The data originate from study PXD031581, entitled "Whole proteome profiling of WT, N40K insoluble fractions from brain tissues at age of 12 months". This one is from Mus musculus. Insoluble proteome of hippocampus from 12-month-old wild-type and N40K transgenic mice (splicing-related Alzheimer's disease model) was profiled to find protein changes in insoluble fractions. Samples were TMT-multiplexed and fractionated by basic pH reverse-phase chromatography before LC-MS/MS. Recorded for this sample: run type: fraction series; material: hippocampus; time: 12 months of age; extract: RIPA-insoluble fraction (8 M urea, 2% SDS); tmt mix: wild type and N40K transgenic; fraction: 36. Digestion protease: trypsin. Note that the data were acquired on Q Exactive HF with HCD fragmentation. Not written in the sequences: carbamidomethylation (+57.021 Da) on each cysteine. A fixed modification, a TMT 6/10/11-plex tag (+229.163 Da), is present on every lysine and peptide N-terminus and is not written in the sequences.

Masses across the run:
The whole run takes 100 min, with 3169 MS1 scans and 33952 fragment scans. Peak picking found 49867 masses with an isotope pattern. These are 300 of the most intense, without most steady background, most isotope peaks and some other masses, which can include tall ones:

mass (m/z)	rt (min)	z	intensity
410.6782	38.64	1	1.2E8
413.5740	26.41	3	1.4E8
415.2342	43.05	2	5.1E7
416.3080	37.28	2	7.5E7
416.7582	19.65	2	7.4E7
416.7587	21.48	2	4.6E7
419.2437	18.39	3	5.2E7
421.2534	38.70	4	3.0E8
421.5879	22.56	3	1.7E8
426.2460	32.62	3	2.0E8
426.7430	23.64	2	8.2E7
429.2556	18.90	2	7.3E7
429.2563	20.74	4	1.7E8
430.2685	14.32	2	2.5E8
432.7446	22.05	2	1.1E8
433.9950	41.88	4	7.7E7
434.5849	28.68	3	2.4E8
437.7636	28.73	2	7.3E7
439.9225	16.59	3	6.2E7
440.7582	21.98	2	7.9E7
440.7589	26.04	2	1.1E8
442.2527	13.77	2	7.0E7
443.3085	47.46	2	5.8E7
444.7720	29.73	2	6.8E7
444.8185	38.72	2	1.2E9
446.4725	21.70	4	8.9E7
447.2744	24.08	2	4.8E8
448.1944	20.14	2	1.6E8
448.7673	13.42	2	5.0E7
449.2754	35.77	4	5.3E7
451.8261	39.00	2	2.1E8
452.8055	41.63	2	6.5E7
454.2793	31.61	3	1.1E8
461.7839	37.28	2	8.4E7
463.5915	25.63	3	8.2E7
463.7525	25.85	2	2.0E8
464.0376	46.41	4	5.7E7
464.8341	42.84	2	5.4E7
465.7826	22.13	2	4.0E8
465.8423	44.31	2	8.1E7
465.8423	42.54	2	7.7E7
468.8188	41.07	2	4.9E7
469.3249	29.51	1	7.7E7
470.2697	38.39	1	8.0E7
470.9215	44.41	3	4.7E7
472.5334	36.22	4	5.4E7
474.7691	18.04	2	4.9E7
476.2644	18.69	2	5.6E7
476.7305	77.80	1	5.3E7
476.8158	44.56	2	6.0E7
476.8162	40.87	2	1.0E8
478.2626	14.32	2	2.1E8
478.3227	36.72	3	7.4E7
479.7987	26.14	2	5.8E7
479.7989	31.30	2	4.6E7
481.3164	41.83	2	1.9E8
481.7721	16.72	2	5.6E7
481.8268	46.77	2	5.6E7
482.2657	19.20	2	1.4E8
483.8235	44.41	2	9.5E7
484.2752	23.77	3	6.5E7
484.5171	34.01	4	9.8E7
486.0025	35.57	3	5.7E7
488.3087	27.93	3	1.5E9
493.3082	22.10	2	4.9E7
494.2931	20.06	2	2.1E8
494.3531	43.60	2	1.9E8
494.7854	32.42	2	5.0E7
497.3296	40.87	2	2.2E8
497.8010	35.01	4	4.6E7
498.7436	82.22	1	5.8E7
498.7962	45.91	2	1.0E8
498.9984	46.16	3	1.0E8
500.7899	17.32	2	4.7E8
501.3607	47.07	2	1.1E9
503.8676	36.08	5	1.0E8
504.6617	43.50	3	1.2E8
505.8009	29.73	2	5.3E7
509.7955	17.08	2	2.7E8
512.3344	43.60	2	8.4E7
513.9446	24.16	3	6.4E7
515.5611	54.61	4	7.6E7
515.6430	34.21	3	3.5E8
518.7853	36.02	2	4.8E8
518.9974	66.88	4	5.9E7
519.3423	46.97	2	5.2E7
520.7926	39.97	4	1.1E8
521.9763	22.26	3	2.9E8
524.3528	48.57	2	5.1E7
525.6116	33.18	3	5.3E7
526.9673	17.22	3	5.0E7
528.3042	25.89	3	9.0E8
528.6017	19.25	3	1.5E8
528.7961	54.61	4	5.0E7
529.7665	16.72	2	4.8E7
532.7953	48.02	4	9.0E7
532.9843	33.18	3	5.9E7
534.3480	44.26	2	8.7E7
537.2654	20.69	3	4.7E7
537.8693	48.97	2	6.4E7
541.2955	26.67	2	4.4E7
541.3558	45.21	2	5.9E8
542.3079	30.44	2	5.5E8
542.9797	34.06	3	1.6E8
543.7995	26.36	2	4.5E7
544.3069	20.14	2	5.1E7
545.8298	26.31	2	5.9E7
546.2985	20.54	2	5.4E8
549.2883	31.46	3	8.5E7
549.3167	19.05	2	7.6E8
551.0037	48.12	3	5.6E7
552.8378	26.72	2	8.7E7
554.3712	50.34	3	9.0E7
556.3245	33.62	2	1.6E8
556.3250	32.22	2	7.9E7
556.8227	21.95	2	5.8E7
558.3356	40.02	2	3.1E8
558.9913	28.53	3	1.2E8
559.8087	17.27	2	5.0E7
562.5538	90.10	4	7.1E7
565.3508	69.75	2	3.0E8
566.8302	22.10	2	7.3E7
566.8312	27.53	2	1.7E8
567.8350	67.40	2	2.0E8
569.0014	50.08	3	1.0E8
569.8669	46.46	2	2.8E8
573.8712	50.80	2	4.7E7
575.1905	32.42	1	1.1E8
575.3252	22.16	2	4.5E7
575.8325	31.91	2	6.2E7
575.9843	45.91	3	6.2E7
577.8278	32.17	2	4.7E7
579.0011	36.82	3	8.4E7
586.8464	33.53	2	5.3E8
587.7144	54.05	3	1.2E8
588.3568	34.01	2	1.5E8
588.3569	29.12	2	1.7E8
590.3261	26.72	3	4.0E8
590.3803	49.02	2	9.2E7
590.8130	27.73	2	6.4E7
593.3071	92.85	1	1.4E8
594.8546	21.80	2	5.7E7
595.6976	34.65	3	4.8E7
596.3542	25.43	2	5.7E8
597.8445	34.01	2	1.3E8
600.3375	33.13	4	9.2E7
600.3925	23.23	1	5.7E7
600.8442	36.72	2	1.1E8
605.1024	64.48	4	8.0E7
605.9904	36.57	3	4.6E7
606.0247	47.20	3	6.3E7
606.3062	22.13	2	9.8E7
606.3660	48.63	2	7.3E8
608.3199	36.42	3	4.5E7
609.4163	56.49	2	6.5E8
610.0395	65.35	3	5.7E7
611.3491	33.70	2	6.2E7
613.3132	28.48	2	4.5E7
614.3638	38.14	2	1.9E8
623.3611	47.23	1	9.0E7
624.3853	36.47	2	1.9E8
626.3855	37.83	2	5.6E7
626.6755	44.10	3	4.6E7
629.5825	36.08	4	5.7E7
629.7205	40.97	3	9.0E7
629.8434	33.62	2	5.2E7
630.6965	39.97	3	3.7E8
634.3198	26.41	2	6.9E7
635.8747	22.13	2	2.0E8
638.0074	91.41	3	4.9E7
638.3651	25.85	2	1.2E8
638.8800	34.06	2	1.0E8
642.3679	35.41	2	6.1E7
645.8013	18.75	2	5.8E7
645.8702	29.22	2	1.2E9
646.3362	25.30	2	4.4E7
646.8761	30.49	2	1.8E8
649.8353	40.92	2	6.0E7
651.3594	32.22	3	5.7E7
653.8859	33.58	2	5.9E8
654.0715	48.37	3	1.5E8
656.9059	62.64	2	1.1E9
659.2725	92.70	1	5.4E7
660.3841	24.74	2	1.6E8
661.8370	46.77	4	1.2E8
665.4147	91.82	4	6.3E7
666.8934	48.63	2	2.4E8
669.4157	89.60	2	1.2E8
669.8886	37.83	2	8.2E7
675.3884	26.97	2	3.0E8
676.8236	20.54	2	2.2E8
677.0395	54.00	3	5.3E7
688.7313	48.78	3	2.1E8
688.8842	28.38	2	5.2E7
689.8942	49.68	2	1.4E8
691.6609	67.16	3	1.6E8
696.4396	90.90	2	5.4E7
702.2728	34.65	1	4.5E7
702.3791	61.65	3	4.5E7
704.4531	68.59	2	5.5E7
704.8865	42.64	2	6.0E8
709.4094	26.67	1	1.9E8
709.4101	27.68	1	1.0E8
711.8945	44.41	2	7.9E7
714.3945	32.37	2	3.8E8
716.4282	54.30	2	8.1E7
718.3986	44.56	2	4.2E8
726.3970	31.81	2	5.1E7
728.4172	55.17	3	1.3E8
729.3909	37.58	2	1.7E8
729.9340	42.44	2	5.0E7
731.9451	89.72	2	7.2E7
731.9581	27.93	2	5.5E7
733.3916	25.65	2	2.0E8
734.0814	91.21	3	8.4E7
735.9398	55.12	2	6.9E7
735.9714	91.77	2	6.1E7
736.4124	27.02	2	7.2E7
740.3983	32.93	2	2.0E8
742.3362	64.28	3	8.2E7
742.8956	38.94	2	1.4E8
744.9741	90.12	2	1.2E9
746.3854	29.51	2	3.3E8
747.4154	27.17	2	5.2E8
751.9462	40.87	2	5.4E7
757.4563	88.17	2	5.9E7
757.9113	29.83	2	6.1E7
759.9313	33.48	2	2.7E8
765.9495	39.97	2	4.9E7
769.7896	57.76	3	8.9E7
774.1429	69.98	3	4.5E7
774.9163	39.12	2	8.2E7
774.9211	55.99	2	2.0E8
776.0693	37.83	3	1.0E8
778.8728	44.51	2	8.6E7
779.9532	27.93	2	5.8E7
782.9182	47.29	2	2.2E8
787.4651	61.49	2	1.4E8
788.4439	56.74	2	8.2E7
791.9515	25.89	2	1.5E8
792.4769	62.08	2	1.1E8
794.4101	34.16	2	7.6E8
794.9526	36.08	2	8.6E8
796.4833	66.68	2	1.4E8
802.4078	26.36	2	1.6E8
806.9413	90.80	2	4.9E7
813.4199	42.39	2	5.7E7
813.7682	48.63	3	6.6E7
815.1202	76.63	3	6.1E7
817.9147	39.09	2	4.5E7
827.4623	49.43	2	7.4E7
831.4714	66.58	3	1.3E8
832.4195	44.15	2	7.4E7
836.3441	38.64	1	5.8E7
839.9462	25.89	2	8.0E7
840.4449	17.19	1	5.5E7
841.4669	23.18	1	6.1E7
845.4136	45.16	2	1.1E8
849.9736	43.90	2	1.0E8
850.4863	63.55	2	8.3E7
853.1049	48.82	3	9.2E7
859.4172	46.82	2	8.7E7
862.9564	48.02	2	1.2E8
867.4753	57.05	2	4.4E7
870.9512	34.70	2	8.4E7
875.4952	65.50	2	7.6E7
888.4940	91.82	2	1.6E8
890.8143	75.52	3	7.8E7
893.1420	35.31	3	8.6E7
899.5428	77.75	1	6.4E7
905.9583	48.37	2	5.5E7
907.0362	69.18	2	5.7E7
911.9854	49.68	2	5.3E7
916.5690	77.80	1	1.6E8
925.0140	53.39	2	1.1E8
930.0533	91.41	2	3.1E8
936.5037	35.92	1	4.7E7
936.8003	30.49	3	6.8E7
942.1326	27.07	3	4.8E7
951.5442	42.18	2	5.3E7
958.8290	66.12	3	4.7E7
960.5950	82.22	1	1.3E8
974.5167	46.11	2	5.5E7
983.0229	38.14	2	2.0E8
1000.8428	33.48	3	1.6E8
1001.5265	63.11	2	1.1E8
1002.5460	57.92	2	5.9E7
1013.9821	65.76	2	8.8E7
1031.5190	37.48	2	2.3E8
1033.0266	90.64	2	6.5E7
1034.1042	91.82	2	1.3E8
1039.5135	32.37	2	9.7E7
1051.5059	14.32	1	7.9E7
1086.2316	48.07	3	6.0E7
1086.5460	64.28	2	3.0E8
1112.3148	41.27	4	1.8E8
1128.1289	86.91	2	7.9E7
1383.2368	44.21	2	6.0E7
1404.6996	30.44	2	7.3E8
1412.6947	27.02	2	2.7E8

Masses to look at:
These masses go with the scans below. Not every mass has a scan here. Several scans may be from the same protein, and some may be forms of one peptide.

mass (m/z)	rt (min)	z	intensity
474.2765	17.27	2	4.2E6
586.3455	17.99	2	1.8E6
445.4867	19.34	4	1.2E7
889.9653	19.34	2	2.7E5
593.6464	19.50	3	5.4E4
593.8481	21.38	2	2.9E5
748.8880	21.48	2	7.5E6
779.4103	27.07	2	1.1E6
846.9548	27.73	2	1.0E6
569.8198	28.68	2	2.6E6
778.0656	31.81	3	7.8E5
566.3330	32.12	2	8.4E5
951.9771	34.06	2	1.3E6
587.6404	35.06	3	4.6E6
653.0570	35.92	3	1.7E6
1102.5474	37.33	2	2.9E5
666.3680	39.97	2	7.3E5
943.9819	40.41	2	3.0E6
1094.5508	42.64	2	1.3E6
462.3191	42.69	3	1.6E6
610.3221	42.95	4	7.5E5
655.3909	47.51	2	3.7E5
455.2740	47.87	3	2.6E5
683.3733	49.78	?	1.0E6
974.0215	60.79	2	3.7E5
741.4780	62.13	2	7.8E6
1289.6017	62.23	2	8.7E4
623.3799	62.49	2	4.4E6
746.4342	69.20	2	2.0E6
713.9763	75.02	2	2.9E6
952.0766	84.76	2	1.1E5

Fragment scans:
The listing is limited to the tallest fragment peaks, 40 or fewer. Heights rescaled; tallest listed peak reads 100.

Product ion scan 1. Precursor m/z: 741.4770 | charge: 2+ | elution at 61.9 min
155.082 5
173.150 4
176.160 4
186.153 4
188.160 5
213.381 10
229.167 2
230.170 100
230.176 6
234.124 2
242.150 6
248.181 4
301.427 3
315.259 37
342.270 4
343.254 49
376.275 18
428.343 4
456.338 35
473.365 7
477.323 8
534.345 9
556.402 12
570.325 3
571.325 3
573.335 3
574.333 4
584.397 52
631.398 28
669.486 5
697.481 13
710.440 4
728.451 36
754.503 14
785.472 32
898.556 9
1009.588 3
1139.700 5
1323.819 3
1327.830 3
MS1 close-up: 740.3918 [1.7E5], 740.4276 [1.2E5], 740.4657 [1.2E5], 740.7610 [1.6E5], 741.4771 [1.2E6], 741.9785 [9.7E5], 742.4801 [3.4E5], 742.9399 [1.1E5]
Peak labels: y(1) +K (376.275), y(2) +T (477.323), y(3) +G (534.345), y(4) +P (631.398), y(5) +P (728.451), y(6) +G (785.472), y(7) +L (898.556), y(9) +LQ (1139.700), b(1) +I (343.254), b(2) +L (456.338), b(3) +Q (584.397), b(4) +L (697.481), b(5) +G (754.503), y(5)-H2O (710.440), y(8)-NH3 (1009.588), a(1) (315.259), a(2) (428.343), a(3) (556.402), a(4) (669.486), internal GP (155.082), internal LQ (242.150), tag ion (230.170)
Best candidate: ILQLGPPGTK - firm

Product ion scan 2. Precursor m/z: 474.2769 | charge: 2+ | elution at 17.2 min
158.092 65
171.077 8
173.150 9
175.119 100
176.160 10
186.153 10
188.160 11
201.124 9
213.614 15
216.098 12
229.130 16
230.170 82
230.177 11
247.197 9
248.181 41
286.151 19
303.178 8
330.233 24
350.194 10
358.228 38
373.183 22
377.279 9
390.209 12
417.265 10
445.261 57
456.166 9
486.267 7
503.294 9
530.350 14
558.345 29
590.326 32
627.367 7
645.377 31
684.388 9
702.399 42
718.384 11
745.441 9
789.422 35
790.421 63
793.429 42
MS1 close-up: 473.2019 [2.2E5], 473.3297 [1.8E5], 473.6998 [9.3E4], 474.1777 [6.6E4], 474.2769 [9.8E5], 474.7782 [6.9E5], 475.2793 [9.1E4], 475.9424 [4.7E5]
Peak labels: y(1) +R (175.119), y(3) +GA (303.178), y(4) +S (390.209), y(5) +L (503.294), y(6) +S (590.326), b(1) +Q (358.228), b(2) +S (445.261), b(3) +L (558.345), b(4) +S (645.377), b(5) +G (702.399), y(1)-NH3 (158.092), y(2)-NH3 (229.130), y(3)-NH3 (286.151), y(4)-NH3 (373.183), y(5)-NH3 (486.267), b(4)-H2O (627.367), b(5)-H2O (684.388), a(1) (330.233), a(2) (417.265), a(3) (530.350), internal SL (201.124), internal SGA (216.098), tag ion (230.170)
Best candidate: QSLSGAR - firm

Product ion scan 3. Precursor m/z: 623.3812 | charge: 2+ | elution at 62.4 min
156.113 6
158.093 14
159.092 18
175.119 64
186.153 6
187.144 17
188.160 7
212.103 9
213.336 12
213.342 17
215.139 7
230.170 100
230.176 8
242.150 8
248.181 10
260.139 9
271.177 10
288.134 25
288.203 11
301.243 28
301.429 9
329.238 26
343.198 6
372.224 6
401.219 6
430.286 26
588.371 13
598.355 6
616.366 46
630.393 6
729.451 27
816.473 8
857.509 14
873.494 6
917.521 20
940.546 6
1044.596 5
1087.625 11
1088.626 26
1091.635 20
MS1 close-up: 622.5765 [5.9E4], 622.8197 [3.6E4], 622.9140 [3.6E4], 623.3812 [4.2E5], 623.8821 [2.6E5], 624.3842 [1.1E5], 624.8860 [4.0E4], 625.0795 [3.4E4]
Peak labels: y(1) +R (175.119), y(2) +I (288.203), y(5) +LQT (630.393), y(6) +W (816.473), y(7) +T (917.521), b(1) +V (329.238), b(2) +T (430.286), b(3) +W (616.366), b(4) +L (729.451), b(5) +Q (857.509), y(1)-NH3 (158.093), y(2)-NH3 (271.177), y(3)-NH3 (372.224), b(3)-H2O (598.355), b(6)-H2O (940.546), a(1) (301.243), a(3) (588.371), internal TI-CO (187.144), internal TI (215.139), internal LQ (242.150), internal TW-CO (260.139), internal TW (288.134), internal LQT (343.198), internal TWL (401.219), imm. W (159.092), tag ion (230.170)
Best candidate: VTWLQTIR - firm

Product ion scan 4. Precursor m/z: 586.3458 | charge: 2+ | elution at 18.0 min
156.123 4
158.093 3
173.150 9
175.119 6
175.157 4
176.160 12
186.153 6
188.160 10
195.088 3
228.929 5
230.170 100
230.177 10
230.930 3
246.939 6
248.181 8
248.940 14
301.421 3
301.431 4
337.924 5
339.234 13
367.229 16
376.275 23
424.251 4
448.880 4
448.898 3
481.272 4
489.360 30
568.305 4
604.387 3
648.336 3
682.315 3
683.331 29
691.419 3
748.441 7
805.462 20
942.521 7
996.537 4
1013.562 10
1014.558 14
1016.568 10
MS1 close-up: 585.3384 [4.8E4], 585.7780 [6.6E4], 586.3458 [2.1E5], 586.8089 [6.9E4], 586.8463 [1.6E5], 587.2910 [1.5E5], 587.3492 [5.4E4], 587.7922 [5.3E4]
Peak labels: y(1) +K (376.275), y(2) +I (489.360), y(3) +D (604.387), y(4) +S (691.419), y(5) +G (748.441), y(6) +G (805.462), b(1) +H (367.229), b(2) +G (424.251), b(3) +G (481.272), b(4) +S (568.305), b(5) +D (683.331), a(1) (339.234), tag ion (230.170)
Best candidate: HGGSDIK - firm

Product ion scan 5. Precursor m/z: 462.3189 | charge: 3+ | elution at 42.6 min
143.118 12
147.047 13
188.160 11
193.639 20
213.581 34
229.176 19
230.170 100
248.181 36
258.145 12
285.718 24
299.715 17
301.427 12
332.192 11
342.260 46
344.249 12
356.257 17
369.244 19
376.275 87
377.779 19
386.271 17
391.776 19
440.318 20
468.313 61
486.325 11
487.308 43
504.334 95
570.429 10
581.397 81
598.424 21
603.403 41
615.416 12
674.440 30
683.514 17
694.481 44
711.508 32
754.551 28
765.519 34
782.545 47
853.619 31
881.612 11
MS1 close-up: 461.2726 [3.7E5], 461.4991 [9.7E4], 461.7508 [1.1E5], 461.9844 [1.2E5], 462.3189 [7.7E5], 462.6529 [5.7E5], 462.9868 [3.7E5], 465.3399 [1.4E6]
Peak labels: y(1) +K (376.275), y(2) +Q (504.334), y(3) +V (603.403), y(4) +A (674.440), b(1) +R (386.271), b(1)++ (193.639), b(3) +VL (598.424), b(3)++ (299.715), b(4) +L (711.508), b(4)++ (356.257), b(5) +A (782.545), b(5)++ (391.776), b(6) +V (881.612), y(2)-H2O (486.325), y(2)-NH3 (487.308), b(2)-NH3 (468.313), b(3)-NH3 (581.397), b(4)-NH3 (694.481), b(5)-NH3 (765.519), a(3) (570.429), a(4) (683.514), a(5) (754.551), a(6) (853.619), tag ion (230.170)
Best candidate: RVLLAVQK - firm

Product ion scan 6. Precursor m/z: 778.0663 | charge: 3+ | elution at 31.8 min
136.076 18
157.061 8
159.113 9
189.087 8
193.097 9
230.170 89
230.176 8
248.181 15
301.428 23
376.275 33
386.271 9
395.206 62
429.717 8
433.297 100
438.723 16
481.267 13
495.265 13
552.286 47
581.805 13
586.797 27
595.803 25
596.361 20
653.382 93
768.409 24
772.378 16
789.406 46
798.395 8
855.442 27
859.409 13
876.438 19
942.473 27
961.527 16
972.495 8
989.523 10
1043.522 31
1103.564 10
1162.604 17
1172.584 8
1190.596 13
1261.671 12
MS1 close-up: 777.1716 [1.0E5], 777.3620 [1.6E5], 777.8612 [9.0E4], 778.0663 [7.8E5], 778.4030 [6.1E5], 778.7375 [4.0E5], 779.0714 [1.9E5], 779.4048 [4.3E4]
Peak labels: y(1) +K (376.275), y(2) +G (433.297), y(3) +Y (596.361), y(4) +G (653.382), y(5) +D (768.409), y(6) +S (855.442), y(7) +S (942.473), y(8) +T (1043.522), b(1) +R (386.271), b(5) (789.406), b(5)++ (395.206), b(6) +S (876.438), b(6)++ (438.723), b(7) +L (989.523), b(7)++ (495.265), b(8) +N (1103.564), b(8)++ (552.286), b(9) +S (1190.596), b(9)++ (595.803), b(6)-NH3 (859.409), b(6)-H2O++ (429.717), b(7)-NH3 (972.495), b(9)-H2O (1172.584), b(9)-H2O++ (586.797), a(7) (961.527), a(9) (1162.604), internal TS (189.087), imm. Y (136.076), tag ion (230.170)
Best candidate: RSSNDSLNSVTSSDGYGK - firm

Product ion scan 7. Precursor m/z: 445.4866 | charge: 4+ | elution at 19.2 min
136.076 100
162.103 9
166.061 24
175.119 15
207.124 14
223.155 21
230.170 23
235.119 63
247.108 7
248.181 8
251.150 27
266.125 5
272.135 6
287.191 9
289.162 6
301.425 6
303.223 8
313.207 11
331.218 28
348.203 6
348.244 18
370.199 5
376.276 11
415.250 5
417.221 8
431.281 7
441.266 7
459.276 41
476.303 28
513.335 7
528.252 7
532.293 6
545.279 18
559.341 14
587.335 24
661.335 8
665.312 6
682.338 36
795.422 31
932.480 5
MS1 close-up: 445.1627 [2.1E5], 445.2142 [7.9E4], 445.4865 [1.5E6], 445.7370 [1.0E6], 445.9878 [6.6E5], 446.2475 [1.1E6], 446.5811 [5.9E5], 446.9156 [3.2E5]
Peak labels: y(1) +R (175.119), y(2) +N (289.162), y(3) +Q (417.221), y(4) +Q (545.279), y(5) +H (682.338), y(6) +L (795.422), y(7) +H (932.480), b(1) +T (331.218), b(2) +Q (459.276), b(3) +Q (587.335), y(2)-NH3 (272.135), y(4)-NH3 (528.252), y(5)-NH3 (665.312), b(2)-H2O (441.266), a(1) (303.223), a(2) (431.281), a(3) (559.341), internal PH-CO (207.124), internal HL-CO (223.155), internal PH (235.119), internal HL (251.150), internal HQ (266.125), internal PHL (348.203), imm. Y (136.076), tag ion (230.170)
Best candidate: TQQYPHLHQQNR - firm

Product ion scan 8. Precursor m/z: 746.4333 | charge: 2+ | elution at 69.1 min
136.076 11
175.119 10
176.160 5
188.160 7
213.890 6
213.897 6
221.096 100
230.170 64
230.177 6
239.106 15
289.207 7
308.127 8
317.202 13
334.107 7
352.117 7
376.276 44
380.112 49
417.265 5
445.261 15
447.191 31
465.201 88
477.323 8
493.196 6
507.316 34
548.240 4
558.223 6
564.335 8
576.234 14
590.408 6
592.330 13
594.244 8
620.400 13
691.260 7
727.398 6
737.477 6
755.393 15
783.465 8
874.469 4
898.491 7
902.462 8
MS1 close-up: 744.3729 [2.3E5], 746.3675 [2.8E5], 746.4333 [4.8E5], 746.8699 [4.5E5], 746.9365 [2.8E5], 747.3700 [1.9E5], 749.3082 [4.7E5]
Peak labels: y(1) +K (376.276), y(2) +T (477.323), y(3) +L (590.408), y(4) +F (737.477), b(1) +S (317.202), b(2) +Q (445.261), b(3) +F (592.330), b(4) +Y (755.393), b(5) +F (902.462), a(1) (289.207), a(2) (417.265), a(3) (564.335), a(4) (727.398), a(5) (874.469), imm. Y (136.076), tag ion (230.170)
Best candidate: SQFYFLTK - firm

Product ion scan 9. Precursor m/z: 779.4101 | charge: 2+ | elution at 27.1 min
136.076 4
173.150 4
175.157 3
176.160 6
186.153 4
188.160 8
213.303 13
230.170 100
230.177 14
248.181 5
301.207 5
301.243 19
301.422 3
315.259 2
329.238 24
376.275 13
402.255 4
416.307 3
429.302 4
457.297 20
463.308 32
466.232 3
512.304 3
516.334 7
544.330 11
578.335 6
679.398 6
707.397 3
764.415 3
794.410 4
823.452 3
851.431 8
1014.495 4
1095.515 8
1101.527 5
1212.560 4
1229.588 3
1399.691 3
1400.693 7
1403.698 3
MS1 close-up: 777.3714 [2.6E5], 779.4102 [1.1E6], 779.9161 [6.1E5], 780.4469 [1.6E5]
Peak labels: y(1) +K (376.275), y(2) +S (463.308), y(3) +D (578.335), y(5) +SE (794.410), y(7) +YG (1014.495), y(8) +S (1101.527), y(9) +Q (1229.588), b(1) +V (329.238), b(2) +Q (457.297), b(3) +S (544.330), b(4) +Y (707.397), b(5) +G (764.415), b(8) +SED (1095.515), y(9)-NH3 (1212.560), a(1) (301.243), a(2) (429.302), a(3) (516.334), a(4) (679.398), imm. Y (136.076), tag ion (230.170)
Best candidate: VQSYGSEDSK - firm

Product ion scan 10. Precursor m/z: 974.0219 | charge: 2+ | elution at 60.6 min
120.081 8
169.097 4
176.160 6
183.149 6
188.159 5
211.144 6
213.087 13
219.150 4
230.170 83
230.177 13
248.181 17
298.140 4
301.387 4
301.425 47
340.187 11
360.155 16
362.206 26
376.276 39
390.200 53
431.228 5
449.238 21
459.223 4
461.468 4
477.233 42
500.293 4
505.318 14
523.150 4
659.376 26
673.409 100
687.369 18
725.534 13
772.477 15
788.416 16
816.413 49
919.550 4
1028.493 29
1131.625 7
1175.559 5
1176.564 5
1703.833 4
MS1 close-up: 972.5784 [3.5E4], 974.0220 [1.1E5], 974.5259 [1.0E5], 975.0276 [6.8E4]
Peak labels: y(1) +K (376.276), y(2) +E (505.318), y(4) +PA (673.409), y(5) +V (772.477), y(6) +F (919.550), y(8) +PD (1131.625), b(1) +C (390.200), b(2) +S (477.233), b(4) +PL (687.369), b(5) +E (816.413), b(7) +PD (1028.493), b(8) +F (1175.559), b(2)-H2O (459.223), a(1) (362.206), a(2) (449.238), a(4) (659.376), a(5) (788.416), internal PA (169.097), internal PL-CO (183.149), internal PL (211.144), internal PD (213.087), internal PAE (298.140), internal PLE (340.187), internal PDF (360.155), imm. F (120.081), tag ion (230.170), b(8) 13C (1176.564)
Best candidate: CSPLEPDFVPAEK - firm

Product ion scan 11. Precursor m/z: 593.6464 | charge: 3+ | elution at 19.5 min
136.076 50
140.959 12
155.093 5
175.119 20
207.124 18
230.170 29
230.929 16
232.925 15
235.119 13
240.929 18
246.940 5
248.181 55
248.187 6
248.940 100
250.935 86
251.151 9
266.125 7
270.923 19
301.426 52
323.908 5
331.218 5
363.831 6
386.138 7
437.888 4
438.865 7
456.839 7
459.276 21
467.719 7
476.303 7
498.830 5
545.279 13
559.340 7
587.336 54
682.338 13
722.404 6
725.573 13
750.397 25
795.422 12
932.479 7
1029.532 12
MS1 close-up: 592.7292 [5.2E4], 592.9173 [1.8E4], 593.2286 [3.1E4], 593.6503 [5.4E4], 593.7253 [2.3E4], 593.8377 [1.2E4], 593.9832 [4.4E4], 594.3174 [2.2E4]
The same neutral mass as scan 7, in a different charge state and at about the same time. The peaks in common include that scan's b(1), b(2), b(3), y(1), y(4), y(5), y(6) and y(7).
Peak labels: y(1) +R (175.119), y(4) +QQN (545.279), y(5) +H (682.338), y(6) +L (795.422), y(7) +H (932.479), y(8) +P (1029.532), b(1) +T (331.218), b(2) +Q (459.276), b(3) +Q (587.336), b(4) +Y (750.397), a(3) (559.340), a(4) (722.404), imm. Y (136.076), tag ion (230.170)
Best candidate: TQQYPHLHQQNR - firm

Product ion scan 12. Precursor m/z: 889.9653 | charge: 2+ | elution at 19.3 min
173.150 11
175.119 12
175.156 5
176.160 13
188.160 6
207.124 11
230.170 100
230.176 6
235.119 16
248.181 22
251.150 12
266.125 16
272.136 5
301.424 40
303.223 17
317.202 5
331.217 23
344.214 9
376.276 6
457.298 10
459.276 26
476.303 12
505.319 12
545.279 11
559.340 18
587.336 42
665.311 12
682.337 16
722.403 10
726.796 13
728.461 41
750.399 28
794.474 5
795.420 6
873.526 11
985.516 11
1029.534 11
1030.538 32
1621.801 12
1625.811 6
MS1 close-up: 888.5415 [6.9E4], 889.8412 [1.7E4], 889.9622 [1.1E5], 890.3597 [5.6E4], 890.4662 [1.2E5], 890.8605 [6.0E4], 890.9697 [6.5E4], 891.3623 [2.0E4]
Same neutral mass as scan 7, in a different charge state and at about the same time. Shared peaks include scan 7's b(1), b(2), b(3), y(1), y(4), y(5) and y(6).
Peak labels: y(1) +R (175.119), y(4) +QQN (545.279), y(5) +H (682.337), y(6) +L (795.420), y(8) +PH (1029.534), b(1) +T (331.217), b(2) +Q (459.276), b(3) +Q (587.336), b(4) +Y (750.399), y(2)-NH3 (272.136), y(5)-NH3 (665.311), a(1) (303.223), a(3) (559.340), a(4) (722.403), tag ion (230.170)
Best candidate: TQQYPHLHQQNR - firm

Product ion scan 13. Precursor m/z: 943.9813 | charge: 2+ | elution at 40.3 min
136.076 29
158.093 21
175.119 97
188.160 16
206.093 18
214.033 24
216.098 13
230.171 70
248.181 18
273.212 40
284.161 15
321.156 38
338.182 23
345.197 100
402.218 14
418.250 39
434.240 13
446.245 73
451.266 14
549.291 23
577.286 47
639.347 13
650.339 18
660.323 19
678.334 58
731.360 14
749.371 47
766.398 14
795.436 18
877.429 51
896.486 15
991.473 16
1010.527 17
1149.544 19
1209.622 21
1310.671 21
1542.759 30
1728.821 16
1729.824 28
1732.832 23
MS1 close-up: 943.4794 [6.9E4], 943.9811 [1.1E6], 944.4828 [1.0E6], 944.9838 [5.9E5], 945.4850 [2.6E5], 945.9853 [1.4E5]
Peak labels: y(1) +R (175.119), y(2) +Y (338.182), y(3) +L (451.266), y(5) +ST (639.347), y(7) +GV (795.436), y(8) +T (896.486), y(9) +N (1010.527), y(11) +AQ (1209.622), y(12) +T (1310.671), y(14) +TM (1542.759), b(1) +D (345.197), b(2) +T (446.245), b(3) +M (577.286), b(4) +T (678.334), b(5) +A (749.371), b(6) +Q (877.429), b(7) +N (991.473), b(9) +TG (1149.544), y(1)-NH3 (158.093), y(2)-NH3 (321.156), y(3)-NH3 (434.240), b(4)-H2O (660.323), b(5)-H2O (731.360), a(2) (418.250), a(3) (549.291), a(4) (650.339), internal NT (216.098), imm. Y (136.076), tag ion (230.171)
Best candidate: DTMTAQNTGVSTLYR - firm

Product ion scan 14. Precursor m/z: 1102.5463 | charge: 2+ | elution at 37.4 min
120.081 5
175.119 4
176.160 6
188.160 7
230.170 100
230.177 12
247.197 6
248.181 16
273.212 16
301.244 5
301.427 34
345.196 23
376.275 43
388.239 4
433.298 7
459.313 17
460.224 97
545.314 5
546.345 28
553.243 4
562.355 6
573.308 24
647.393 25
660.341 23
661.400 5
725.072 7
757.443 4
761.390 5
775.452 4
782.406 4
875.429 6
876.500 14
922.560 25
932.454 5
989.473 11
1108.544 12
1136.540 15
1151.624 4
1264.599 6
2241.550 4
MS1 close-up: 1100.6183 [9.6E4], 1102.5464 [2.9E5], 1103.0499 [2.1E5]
Peak labels: y(1) +K (376.275), b(1) +D (345.196), b(2) +D (460.224), b(3) +L (573.308), b(4) +S (660.341), b(5) +T (761.390), b(6) +N (875.429), b(7) +G (932.454), b(8) +G (989.473), b(9) +F (1136.540), b(10) +Q (1264.599), y(2)-CH4SO (459.313), y(3)-CH4SO (546.345), y(4)-CH4SO (647.393), y(5)-CH4SO (775.452), y(6)-CH4SO (876.500), y(8)-CH4SO (1151.624), a(3) (545.314), a(9) (1108.544), imm. F (120.081), tag ion (230.170)
Best candidate: DDLSTNGGFQTQTSM(+15.99)K - firm

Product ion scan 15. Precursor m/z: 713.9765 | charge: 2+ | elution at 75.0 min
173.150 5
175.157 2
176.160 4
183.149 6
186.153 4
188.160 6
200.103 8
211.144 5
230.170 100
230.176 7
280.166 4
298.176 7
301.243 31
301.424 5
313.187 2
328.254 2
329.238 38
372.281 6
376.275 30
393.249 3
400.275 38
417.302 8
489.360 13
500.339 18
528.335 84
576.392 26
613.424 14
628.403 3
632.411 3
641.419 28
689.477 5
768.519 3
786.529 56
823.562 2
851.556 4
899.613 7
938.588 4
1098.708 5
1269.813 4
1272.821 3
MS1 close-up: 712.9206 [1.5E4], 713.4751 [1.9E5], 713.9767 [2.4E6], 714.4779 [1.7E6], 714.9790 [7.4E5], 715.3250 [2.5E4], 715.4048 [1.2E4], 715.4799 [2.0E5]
Peak labels: y(1) +K (376.275), y(2) +L (489.360), y(3) +S (576.392), y(4) +L (689.477), y(5) +P (786.529), y(6) +L (899.613), y(8) +AQ (1098.708), b(1) +V (329.238), b(2) +A (400.275), b(3) +Q (528.335), b(4) +L (641.419), b(6) +PL (851.556), b(7) +S (938.588), y(5)-H2O (768.519), a(1) (301.243), a(2) (372.281), a(3) (500.339), a(4) (613.424), a(6) (823.562), internal LP-CO (183.149), internal AQ (200.103), internal LP (211.144), internal PLS-H2O (280.166), internal PLS (298.176), internal AQL (313.187), tag ion (230.170)
Best candidate: VAQLPLSLK - firm

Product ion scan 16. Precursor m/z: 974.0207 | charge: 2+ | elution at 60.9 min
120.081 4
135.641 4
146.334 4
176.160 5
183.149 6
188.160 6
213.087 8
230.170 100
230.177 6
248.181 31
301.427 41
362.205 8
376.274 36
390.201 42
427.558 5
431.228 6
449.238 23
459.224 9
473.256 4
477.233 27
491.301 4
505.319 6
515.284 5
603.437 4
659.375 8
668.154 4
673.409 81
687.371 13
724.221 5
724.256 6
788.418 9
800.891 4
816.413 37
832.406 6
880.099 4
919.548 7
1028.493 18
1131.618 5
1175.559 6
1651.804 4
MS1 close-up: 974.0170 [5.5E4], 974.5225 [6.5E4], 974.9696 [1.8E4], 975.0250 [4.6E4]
Same precursor as scan 10 and at about the same time. Shared peaks include that scan's b(5), b(7), b(8), y(1), y(2), y(4), y(6) and y(8).
Peak labels: y(1) +K (376.274), y(2) +E (505.319), y(4) +PA (673.409), y(6) +FV (919.548), y(8) +PD (1131.618), b(1) +C (390.201), b(2) +S (477.233), b(4) +PL (687.371), b(5) +E (816.413), b(7) +PD (1028.493), b(8) +F (1175.559), b(2)-H2O (459.224), a(1) (362.205), a(2) (449.238), a(4) (659.375), a(5) (788.418), internal PD (213.087), imm. F (120.081), tag ion (230.170)
Best candidate: CSPLEPDFVPAEK - firm

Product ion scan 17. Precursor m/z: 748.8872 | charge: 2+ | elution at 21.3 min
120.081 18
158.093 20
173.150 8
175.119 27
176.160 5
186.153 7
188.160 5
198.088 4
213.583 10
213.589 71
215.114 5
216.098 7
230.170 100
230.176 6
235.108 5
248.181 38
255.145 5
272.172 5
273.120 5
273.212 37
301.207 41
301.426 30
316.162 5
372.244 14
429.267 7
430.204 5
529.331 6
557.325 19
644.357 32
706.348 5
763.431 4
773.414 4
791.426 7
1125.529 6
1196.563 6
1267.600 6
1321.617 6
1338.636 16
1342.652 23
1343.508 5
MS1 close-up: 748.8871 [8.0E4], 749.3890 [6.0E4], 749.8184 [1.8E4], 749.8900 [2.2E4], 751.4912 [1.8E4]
Peak labels: y(1) +R (175.119), y(7) (706.348), y(11) (1125.529), y(12) +A (1196.563), b(1) +A (301.207), b(2) +A (372.244), b(3) +G (429.267), b(4) +Q (557.325), b(5) +S (644.357), b(6) +F (791.426), y(1)-NH3 (158.093), y(2)-NH3 (215.114), y(3)-NH3 (316.162), b(6)-H2O (773.414), a(1) (273.212), a(4) (529.331), a(6) (763.431), internal GQS (273.120), imm. F (120.081), tag ion (230.170)
Best candidate: AAGQSFSQGTTGR - firm

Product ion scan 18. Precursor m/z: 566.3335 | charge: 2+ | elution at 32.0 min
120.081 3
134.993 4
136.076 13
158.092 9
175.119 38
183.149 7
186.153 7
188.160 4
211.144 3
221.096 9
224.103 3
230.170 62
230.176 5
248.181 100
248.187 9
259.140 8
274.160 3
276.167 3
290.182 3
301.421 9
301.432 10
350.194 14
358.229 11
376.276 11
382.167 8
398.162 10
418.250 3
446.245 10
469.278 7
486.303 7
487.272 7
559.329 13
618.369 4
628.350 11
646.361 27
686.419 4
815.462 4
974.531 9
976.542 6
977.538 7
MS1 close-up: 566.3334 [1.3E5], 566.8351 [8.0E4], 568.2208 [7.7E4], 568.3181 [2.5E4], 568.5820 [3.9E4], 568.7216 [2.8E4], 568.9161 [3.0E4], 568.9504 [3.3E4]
Peak labels: y(1) +R (175.119), y(2) +T (276.167), y(4) +PI (486.303), y(6) +LS (686.419), y(7) +E (815.462), b(2) +SE (446.245), b(3) +L (559.329), b(4) +S (646.361), y(1)-NH3 (158.092), y(2)-NH3 (259.140), y(4)-NH3 (469.278), b(4)-H2O (628.350), a(2) (418.250), a(4) (618.369), tag ion (230.170)
Best candidate: SELSPITR - firm

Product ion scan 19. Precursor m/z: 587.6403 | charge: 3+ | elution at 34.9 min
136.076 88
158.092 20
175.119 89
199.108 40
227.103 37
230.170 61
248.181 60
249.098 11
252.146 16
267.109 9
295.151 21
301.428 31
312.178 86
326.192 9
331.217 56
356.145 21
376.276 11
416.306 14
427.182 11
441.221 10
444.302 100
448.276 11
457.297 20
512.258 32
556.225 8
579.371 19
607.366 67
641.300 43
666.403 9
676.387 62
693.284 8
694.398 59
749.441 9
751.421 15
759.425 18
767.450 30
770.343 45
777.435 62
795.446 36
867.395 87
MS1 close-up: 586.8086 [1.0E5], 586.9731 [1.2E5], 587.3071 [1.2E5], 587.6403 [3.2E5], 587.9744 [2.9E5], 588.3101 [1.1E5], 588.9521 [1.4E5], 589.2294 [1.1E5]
Peak labels: y(1) +R (175.119), y(2) +H (312.178), y(3) +E (441.221), y(4) +A (512.258), y(5) +E (641.300), y(6) +E (770.343), y(7) +P (867.395), b(1) +T (331.217), b(2) +L (444.302), b(3) +Y (607.366), b(4) +S (694.398), b(5) +T (795.446), y(1)-NH3 (158.092), y(2)-NH3 (295.151), b(4)-H2O (676.387), b(5)-H2O (777.435), a(2) (416.306), a(3) (579.371), a(4) (666.403), a(5) (767.450), internal PE-CO (199.108), internal PE (227.103), internal EH-H2O (249.098), internal EH (267.109), internal PEE (356.145), internal PEEA (427.182), internal PEEAE (556.225), internal PEEAEH (693.284), imm. Y (136.076), tag ion (230.170)
Best candidate: TLYSTVPEEAEHR - firm

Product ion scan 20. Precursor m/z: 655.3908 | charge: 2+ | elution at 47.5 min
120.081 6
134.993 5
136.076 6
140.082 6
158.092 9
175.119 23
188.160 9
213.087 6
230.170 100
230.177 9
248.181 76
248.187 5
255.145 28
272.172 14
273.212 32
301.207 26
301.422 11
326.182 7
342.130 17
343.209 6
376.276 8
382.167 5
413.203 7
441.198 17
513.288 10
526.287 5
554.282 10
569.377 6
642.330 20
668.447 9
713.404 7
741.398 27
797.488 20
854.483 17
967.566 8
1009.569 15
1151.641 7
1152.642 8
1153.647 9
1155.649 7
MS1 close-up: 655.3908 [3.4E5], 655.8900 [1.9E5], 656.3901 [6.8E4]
Peak labels: y(1) +R (175.119), y(2) +P (272.172), y(3) +A (343.209), y(5) +LL (569.377), y(6) +V (668.447), y(7) +E (797.488), y(9) +PD (1009.569), b(1) +A (301.207), b(3) +PD (513.288), b(4) +E (642.330), b(5) +V (741.398), b(6) +L (854.483), b(7) +L (967.566), y(1)-NH3 (158.092), y(2)-NH3 (255.145), y(3)-NH3 (326.182), a(1) (273.212), a(5) (713.404), internal PD (213.087), internal PDE (342.130), internal PDEV (441.198), internal PDEVL (554.282), tag ion (230.170)
Best candidate: APDEVLLAPR - firm

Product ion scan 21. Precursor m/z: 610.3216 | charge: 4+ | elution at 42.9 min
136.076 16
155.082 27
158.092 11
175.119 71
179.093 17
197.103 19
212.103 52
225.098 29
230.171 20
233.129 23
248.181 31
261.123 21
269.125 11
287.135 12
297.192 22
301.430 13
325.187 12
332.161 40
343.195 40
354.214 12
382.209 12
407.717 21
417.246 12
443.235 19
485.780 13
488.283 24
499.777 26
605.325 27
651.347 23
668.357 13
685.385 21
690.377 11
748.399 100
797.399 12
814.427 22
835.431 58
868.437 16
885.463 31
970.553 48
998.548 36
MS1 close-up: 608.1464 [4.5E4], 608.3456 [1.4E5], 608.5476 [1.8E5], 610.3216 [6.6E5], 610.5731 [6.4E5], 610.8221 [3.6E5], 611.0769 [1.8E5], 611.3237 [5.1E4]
Peak labels: y(1) +R (175.119), y(3) +LE (417.246), y(4) +A (488.283), y(5) +Y (651.347), y(6) +P (748.399), y(7) +S (835.431), b(4) (685.385), b(4)++ (343.195), b(5) +E (814.427), b(5)++ (407.717), b(6) +A (885.463), b(6)++ (443.235), b(7) +L (998.548), b(7)++ (499.777), b(10)++ +PGG (605.325), b(12)++ +LG (690.377), y(1)-NH3 (158.092), y(2)-NH3 (287.135), b(4)-NH3 (668.357), b(5)-NH3 (797.399), b(6)-NH3 (868.437), a(7) (970.553), internal PG (155.082), internal SH-CO (197.103), internal PGG (212.103), internal SH (225.098), internal PY-CO (233.129), internal PY (261.123), internal LPGG (325.187), internal PYA (332.161), internal PGGLG (382.209), imm. Y (136.076), tag ion (230.171)
Best candidate: RSPDEALPGGLGSHSPYALER - firm

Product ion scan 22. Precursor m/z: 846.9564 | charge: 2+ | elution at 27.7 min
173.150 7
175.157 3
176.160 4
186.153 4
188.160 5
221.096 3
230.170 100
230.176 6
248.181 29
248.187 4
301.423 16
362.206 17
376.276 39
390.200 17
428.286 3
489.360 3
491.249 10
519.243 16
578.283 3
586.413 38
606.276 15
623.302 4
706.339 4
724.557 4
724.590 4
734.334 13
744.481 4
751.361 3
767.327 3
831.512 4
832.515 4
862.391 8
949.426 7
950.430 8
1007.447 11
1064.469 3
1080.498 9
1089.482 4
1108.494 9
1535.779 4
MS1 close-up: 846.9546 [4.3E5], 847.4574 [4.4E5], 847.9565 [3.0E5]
Peak labels: y(1) +K (376.276), y(2) +L (489.360), y(3) +P (586.413), y(5) +GT (744.481), y(6) +S (831.512), b(1) +C (390.200), b(2) +E (519.243), b(3) +S (606.276), b(4) +Q (734.334), b(5) +Q (862.391), b(6) +S (949.426), b(8)-H2O (1089.482), a(1) (362.206), a(2) (491.249), a(3) (578.283), a(4) (706.339), tag ion (230.170), b(6) 13C (950.430)
Best candidate: CESQQSGTPLK - firm

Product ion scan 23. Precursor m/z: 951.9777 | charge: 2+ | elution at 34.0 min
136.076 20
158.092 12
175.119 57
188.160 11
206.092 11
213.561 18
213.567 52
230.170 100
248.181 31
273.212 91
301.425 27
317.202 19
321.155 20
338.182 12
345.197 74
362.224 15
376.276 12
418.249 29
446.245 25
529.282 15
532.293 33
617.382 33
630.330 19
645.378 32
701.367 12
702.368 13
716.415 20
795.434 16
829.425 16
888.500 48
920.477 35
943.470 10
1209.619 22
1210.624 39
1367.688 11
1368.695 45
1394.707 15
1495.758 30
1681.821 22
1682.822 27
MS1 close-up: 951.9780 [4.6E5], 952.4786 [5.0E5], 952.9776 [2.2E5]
Compared with scan 13, the neutral mass is about 15.99 Da heavier. The peaks in common include scan 13's b(1), b(2), y(1), y(2), y(7) and y(11).
Peak labels: y(1) +R (175.119), y(2) +Y (338.182), y(7) (795.434), y(11) (1209.619), b(1) +D (345.197), b(2) +T (446.245), y(1)-NH3 (158.092), y(2)-NH3 (321.155), b(3)-CH4SO (529.282), b(4)-CH4SO (630.330), b(5)-CH4SO (701.367), b(6)-CH4SO (829.425), a(1) (317.202), a(2) (418.249), prec-NH3++ (943.470), imm. Y (136.076), tag ion (230.170)
Best candidate: DTM(+15.99)TAQNTGVSTLYR - good

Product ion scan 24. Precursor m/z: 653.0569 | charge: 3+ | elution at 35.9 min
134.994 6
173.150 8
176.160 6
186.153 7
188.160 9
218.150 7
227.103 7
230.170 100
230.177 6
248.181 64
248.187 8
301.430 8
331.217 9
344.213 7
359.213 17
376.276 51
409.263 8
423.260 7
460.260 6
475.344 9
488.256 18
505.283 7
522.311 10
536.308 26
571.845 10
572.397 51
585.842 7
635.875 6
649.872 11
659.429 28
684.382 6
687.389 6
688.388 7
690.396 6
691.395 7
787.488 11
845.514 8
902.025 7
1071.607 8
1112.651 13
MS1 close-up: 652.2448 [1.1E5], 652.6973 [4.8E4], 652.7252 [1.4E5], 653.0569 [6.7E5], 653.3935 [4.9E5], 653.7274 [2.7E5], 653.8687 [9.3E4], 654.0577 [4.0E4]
Peak labels: y(1) +K (376.276), y(2) +V (475.344), y(3) +P (572.397), y(4) +S (659.429), y(5) +Q (787.488), y(8) +PEV (1112.651), b(1) +E (359.213), b(2) +E (488.256), b(3) +K (845.514), b(3)++ (423.260), b(5) +PE (1071.607), b(5)++ (536.308), b(6)++ +V (585.842), b(7)++ +Q (649.872), b(8)-H2O++ (684.382), a(1) (331.217), a(2) (460.260), internal PE (227.103), tag ion (230.170)
Best candidate: EEKPEVQSPVK - firm

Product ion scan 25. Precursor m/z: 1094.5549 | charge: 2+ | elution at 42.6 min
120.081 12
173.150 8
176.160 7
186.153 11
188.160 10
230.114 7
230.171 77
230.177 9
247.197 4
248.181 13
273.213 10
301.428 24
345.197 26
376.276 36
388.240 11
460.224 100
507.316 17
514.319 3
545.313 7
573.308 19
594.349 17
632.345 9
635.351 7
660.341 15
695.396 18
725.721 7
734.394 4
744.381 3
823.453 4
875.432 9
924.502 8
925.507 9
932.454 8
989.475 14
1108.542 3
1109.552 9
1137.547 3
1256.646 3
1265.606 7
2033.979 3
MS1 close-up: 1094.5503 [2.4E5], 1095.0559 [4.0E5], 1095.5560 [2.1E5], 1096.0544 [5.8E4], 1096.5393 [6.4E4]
Against scan 14, this peptide measures about 15.98 Da lighter. Recurring here: that scan's b(1), b(2), b(3), b(4), b(6), b(7), b(8) and y(1).
Peak labels: y(1) +K (376.276), y(2) +M (507.316), y(3) +S (594.349), y(4) +T (695.396), y(5) +Q (823.453), y(6) +T (924.502), y(9) +GFQ (1256.646), b(1) +D (345.197), b(2) +D (460.224), b(3) +L (573.308), b(4) +S (660.341), b(6) +TN (875.432), b(7) +G (932.454), b(8) +G (989.475), a(3) (545.313), a(4) (632.345), internal QT (230.114), imm. F (120.081), tag ion (230.171), y(6) 13C (925.507)
Best candidate: DDLSTNGGFQTQTSMK - firm

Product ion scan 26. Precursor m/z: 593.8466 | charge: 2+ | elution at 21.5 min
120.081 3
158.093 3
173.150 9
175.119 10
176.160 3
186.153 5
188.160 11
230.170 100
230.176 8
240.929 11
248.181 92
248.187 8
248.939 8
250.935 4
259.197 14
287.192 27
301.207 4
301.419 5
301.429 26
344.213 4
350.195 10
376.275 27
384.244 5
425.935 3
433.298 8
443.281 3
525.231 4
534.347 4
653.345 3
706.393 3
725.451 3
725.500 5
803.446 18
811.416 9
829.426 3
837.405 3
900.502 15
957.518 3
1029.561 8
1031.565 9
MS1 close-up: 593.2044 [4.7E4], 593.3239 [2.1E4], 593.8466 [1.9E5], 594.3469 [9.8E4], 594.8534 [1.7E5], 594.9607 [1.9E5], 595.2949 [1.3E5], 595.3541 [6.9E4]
Peak labels: y(1) +K (376.275), y(2) +G (433.298), y(3) +T (534.347), y(5) +GD (706.393), y(6) +P (803.446), y(7) +P (900.502), b(1) +G (287.192), b(2) +P (384.244), b(5) +PGD (653.345), b(7) +TG (811.416), a(1) (259.197), internal PPGDTG (525.231), tag ion (230.170)
Best candidate: GPPGDTGK - firm

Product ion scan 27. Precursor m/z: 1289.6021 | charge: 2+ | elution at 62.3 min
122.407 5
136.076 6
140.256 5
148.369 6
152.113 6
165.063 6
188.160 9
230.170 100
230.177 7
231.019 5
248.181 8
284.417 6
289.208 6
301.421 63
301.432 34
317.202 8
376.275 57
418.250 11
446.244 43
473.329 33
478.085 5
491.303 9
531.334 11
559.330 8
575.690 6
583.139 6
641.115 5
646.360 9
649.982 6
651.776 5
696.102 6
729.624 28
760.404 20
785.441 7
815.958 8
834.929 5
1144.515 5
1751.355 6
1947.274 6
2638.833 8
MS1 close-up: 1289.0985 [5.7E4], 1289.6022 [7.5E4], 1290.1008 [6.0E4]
Peak labels: y(1) +K (376.275), y(2) +D (491.303), y(4) +FF (785.441), b(1) +S (317.202), b(2) +E (446.244), b(3) +I (559.330), b(4) +S (646.360), b(5) +N (760.404), a(1) (289.208), a(2) (418.250), a(3) (531.334), imm. Y (136.076), tag ion (230.170)
Best candidate: SEISNSYEDQCSYFFDK via the M+1 peak - firm

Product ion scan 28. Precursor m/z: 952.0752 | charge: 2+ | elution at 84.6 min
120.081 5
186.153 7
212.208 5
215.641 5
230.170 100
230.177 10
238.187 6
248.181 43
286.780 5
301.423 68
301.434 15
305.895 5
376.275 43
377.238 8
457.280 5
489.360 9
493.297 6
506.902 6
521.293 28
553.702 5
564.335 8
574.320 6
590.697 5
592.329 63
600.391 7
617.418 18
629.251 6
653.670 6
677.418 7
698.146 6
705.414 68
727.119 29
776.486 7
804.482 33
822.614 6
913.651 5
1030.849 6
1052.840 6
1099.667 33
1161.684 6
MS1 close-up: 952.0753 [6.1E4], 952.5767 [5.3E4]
Peak labels: y(1) +K (376.275), y(2) +L (489.360), y(3) +Q (617.418), y(8) (1099.667), b(1) +F (377.238), b(3) +GS (521.293), b(4) +A (592.329), b(5) +L (705.414), b(6) +V (804.482), y(3)-NH3 (600.391), b(4)-H2O (574.320), a(3) (493.297), a(4) (564.335), a(5) (677.418), a(6) (776.486), imm. F (120.081), tag ion (230.170)
Best candidate: FGSALVPTGNLQLK - firm

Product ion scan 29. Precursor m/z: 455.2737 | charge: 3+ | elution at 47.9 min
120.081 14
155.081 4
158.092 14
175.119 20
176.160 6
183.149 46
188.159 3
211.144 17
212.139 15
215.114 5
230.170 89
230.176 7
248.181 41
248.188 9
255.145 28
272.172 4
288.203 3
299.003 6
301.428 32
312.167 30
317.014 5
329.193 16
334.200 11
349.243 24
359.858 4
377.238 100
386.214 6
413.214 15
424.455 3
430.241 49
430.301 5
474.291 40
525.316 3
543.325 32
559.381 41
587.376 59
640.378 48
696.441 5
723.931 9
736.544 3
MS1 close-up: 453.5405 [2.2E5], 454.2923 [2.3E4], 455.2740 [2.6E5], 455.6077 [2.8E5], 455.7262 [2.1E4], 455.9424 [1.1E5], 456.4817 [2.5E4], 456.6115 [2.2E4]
Peak labels: y(1) +R (175.119), y(2) +P (272.172), y(3) +G (329.193), y(4) +T (430.241), y(5) +L (543.325), y(6) +P (640.378), b(1) +F (377.238), b(2) +P (474.291), b(3) +L (587.376), y(1)-NH3 (158.092), y(2)-NH3 (255.145), y(3)-NH3 (312.167), y(4)-NH3 (413.214), y(5)-H2O (525.316), a(1) (349.243), a(3) (559.381), internal GP (155.081), internal PL-CO (183.149), internal PL (211.144), imm. F (120.081), tag ion (230.170)
Best candidate: FPLHPLTGPR - firm

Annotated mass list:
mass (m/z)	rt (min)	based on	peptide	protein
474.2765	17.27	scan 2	QSLSGAR	Tanc2
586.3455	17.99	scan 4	HGGSDIK	Dock10
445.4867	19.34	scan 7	TQQYPHLHQQNR	Tanc2
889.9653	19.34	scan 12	TQQYPHLHQQNR	Tanc2
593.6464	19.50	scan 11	TQQYPHLHQQNR	Tanc2
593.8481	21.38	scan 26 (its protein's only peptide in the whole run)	GPPGDTGK	Col23a1 (or a close relative) (rests on one peptide)
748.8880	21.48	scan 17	AAGQSFSQGTTGR	Ctnnd2
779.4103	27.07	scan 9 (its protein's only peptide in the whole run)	VQSYGSEDSK	Zc3h12b (rests on one peptide)
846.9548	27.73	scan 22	CESQQSGTPLK	Prrc2b
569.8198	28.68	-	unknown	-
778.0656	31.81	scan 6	RSSNDSLNSVTSSDGYGK	Apc
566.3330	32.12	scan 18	SELSPITR	Apc
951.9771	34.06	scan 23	DTM(+15.99)TAQNTGVSTLYR	Ctnnd2
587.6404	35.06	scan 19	TLYSTVPEEAEHR	Dock10
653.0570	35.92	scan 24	EEKPEVQSPVK	Ube2o
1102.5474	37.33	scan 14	DDLSTNGGFQTQTSM(+15.99)K	Dock10
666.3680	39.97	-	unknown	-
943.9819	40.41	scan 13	DTMTAQNTGVSTLYR	Ctnnd2
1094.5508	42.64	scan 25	DDLSTNGGFQTQTSMK	Dock10
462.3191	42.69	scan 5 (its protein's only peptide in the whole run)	RVLLAVQK	Alms1 (rests on one peptide)
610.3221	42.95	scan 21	RSPDEALPGGLGSHSPYALER	Prrc2b
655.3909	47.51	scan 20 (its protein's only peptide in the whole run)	APDEVLLAPR	Slc35b2 (rests on one peptide)
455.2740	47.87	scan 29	FPLHPLTGPR	Anks1b (or a close relative)
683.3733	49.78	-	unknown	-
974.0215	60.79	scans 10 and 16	CSPLEPDFVPAEK	Prrc2b
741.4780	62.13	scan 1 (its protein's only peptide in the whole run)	ILQLGPPGTK	Ank2 (rests on one peptide)
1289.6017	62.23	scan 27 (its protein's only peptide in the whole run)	SEISNSYEDQCSYFFDK via the M+1 peak	Dop1b (rests on one peptide)
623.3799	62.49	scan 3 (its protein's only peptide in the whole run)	VTWLQTIR	Ric8a (rests on one peptide)
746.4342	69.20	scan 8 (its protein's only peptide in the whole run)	SQFYFLTK	Wdr75 (rests on one peptide)
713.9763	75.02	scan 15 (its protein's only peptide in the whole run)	VAQLPLSLK	Nptxr (rests on one peptide)
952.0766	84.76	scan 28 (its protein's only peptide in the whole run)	FGSALVPTGNLQLK	Qtrt1 (rests on one peptide)

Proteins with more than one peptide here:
- Scans 2, 7, 11 and 12: 2 peptides of Protein TANC2 (Tanc2, A2A690). These scans cover residues 300-306 and 1859-1870 of its 1994 residues.
- Scans 4, 14, 19 and 25: 3 peptides of Dedicator of cytokinesis protein 10 (Dock10, Q8BZN6). These scans cover residues 91-103, 828-834 and 1238-1253 of its 2187 residues.
- Scans 6 and 18: 2 peptides of Adenomatous polyposis coli protein (Apc, Q61315). These scans cover residues 956-973 and 2280-2287 of its 2845 residues.
- Scans 10, 16, 21 and 22: 3 peptides of Proline-rich coiled-coil 2B (Prrc2b, F8WHT3). These scans cover residues 869-881, 1466-1476 and 1479-1499 of its 2230 residues.
- Scans 13, 17 and 23: 2 peptides of Catenin delta-2 (Ctnnd2, O35927). These scans cover residues 197-209 and 1133-1147 of its 1247 residues.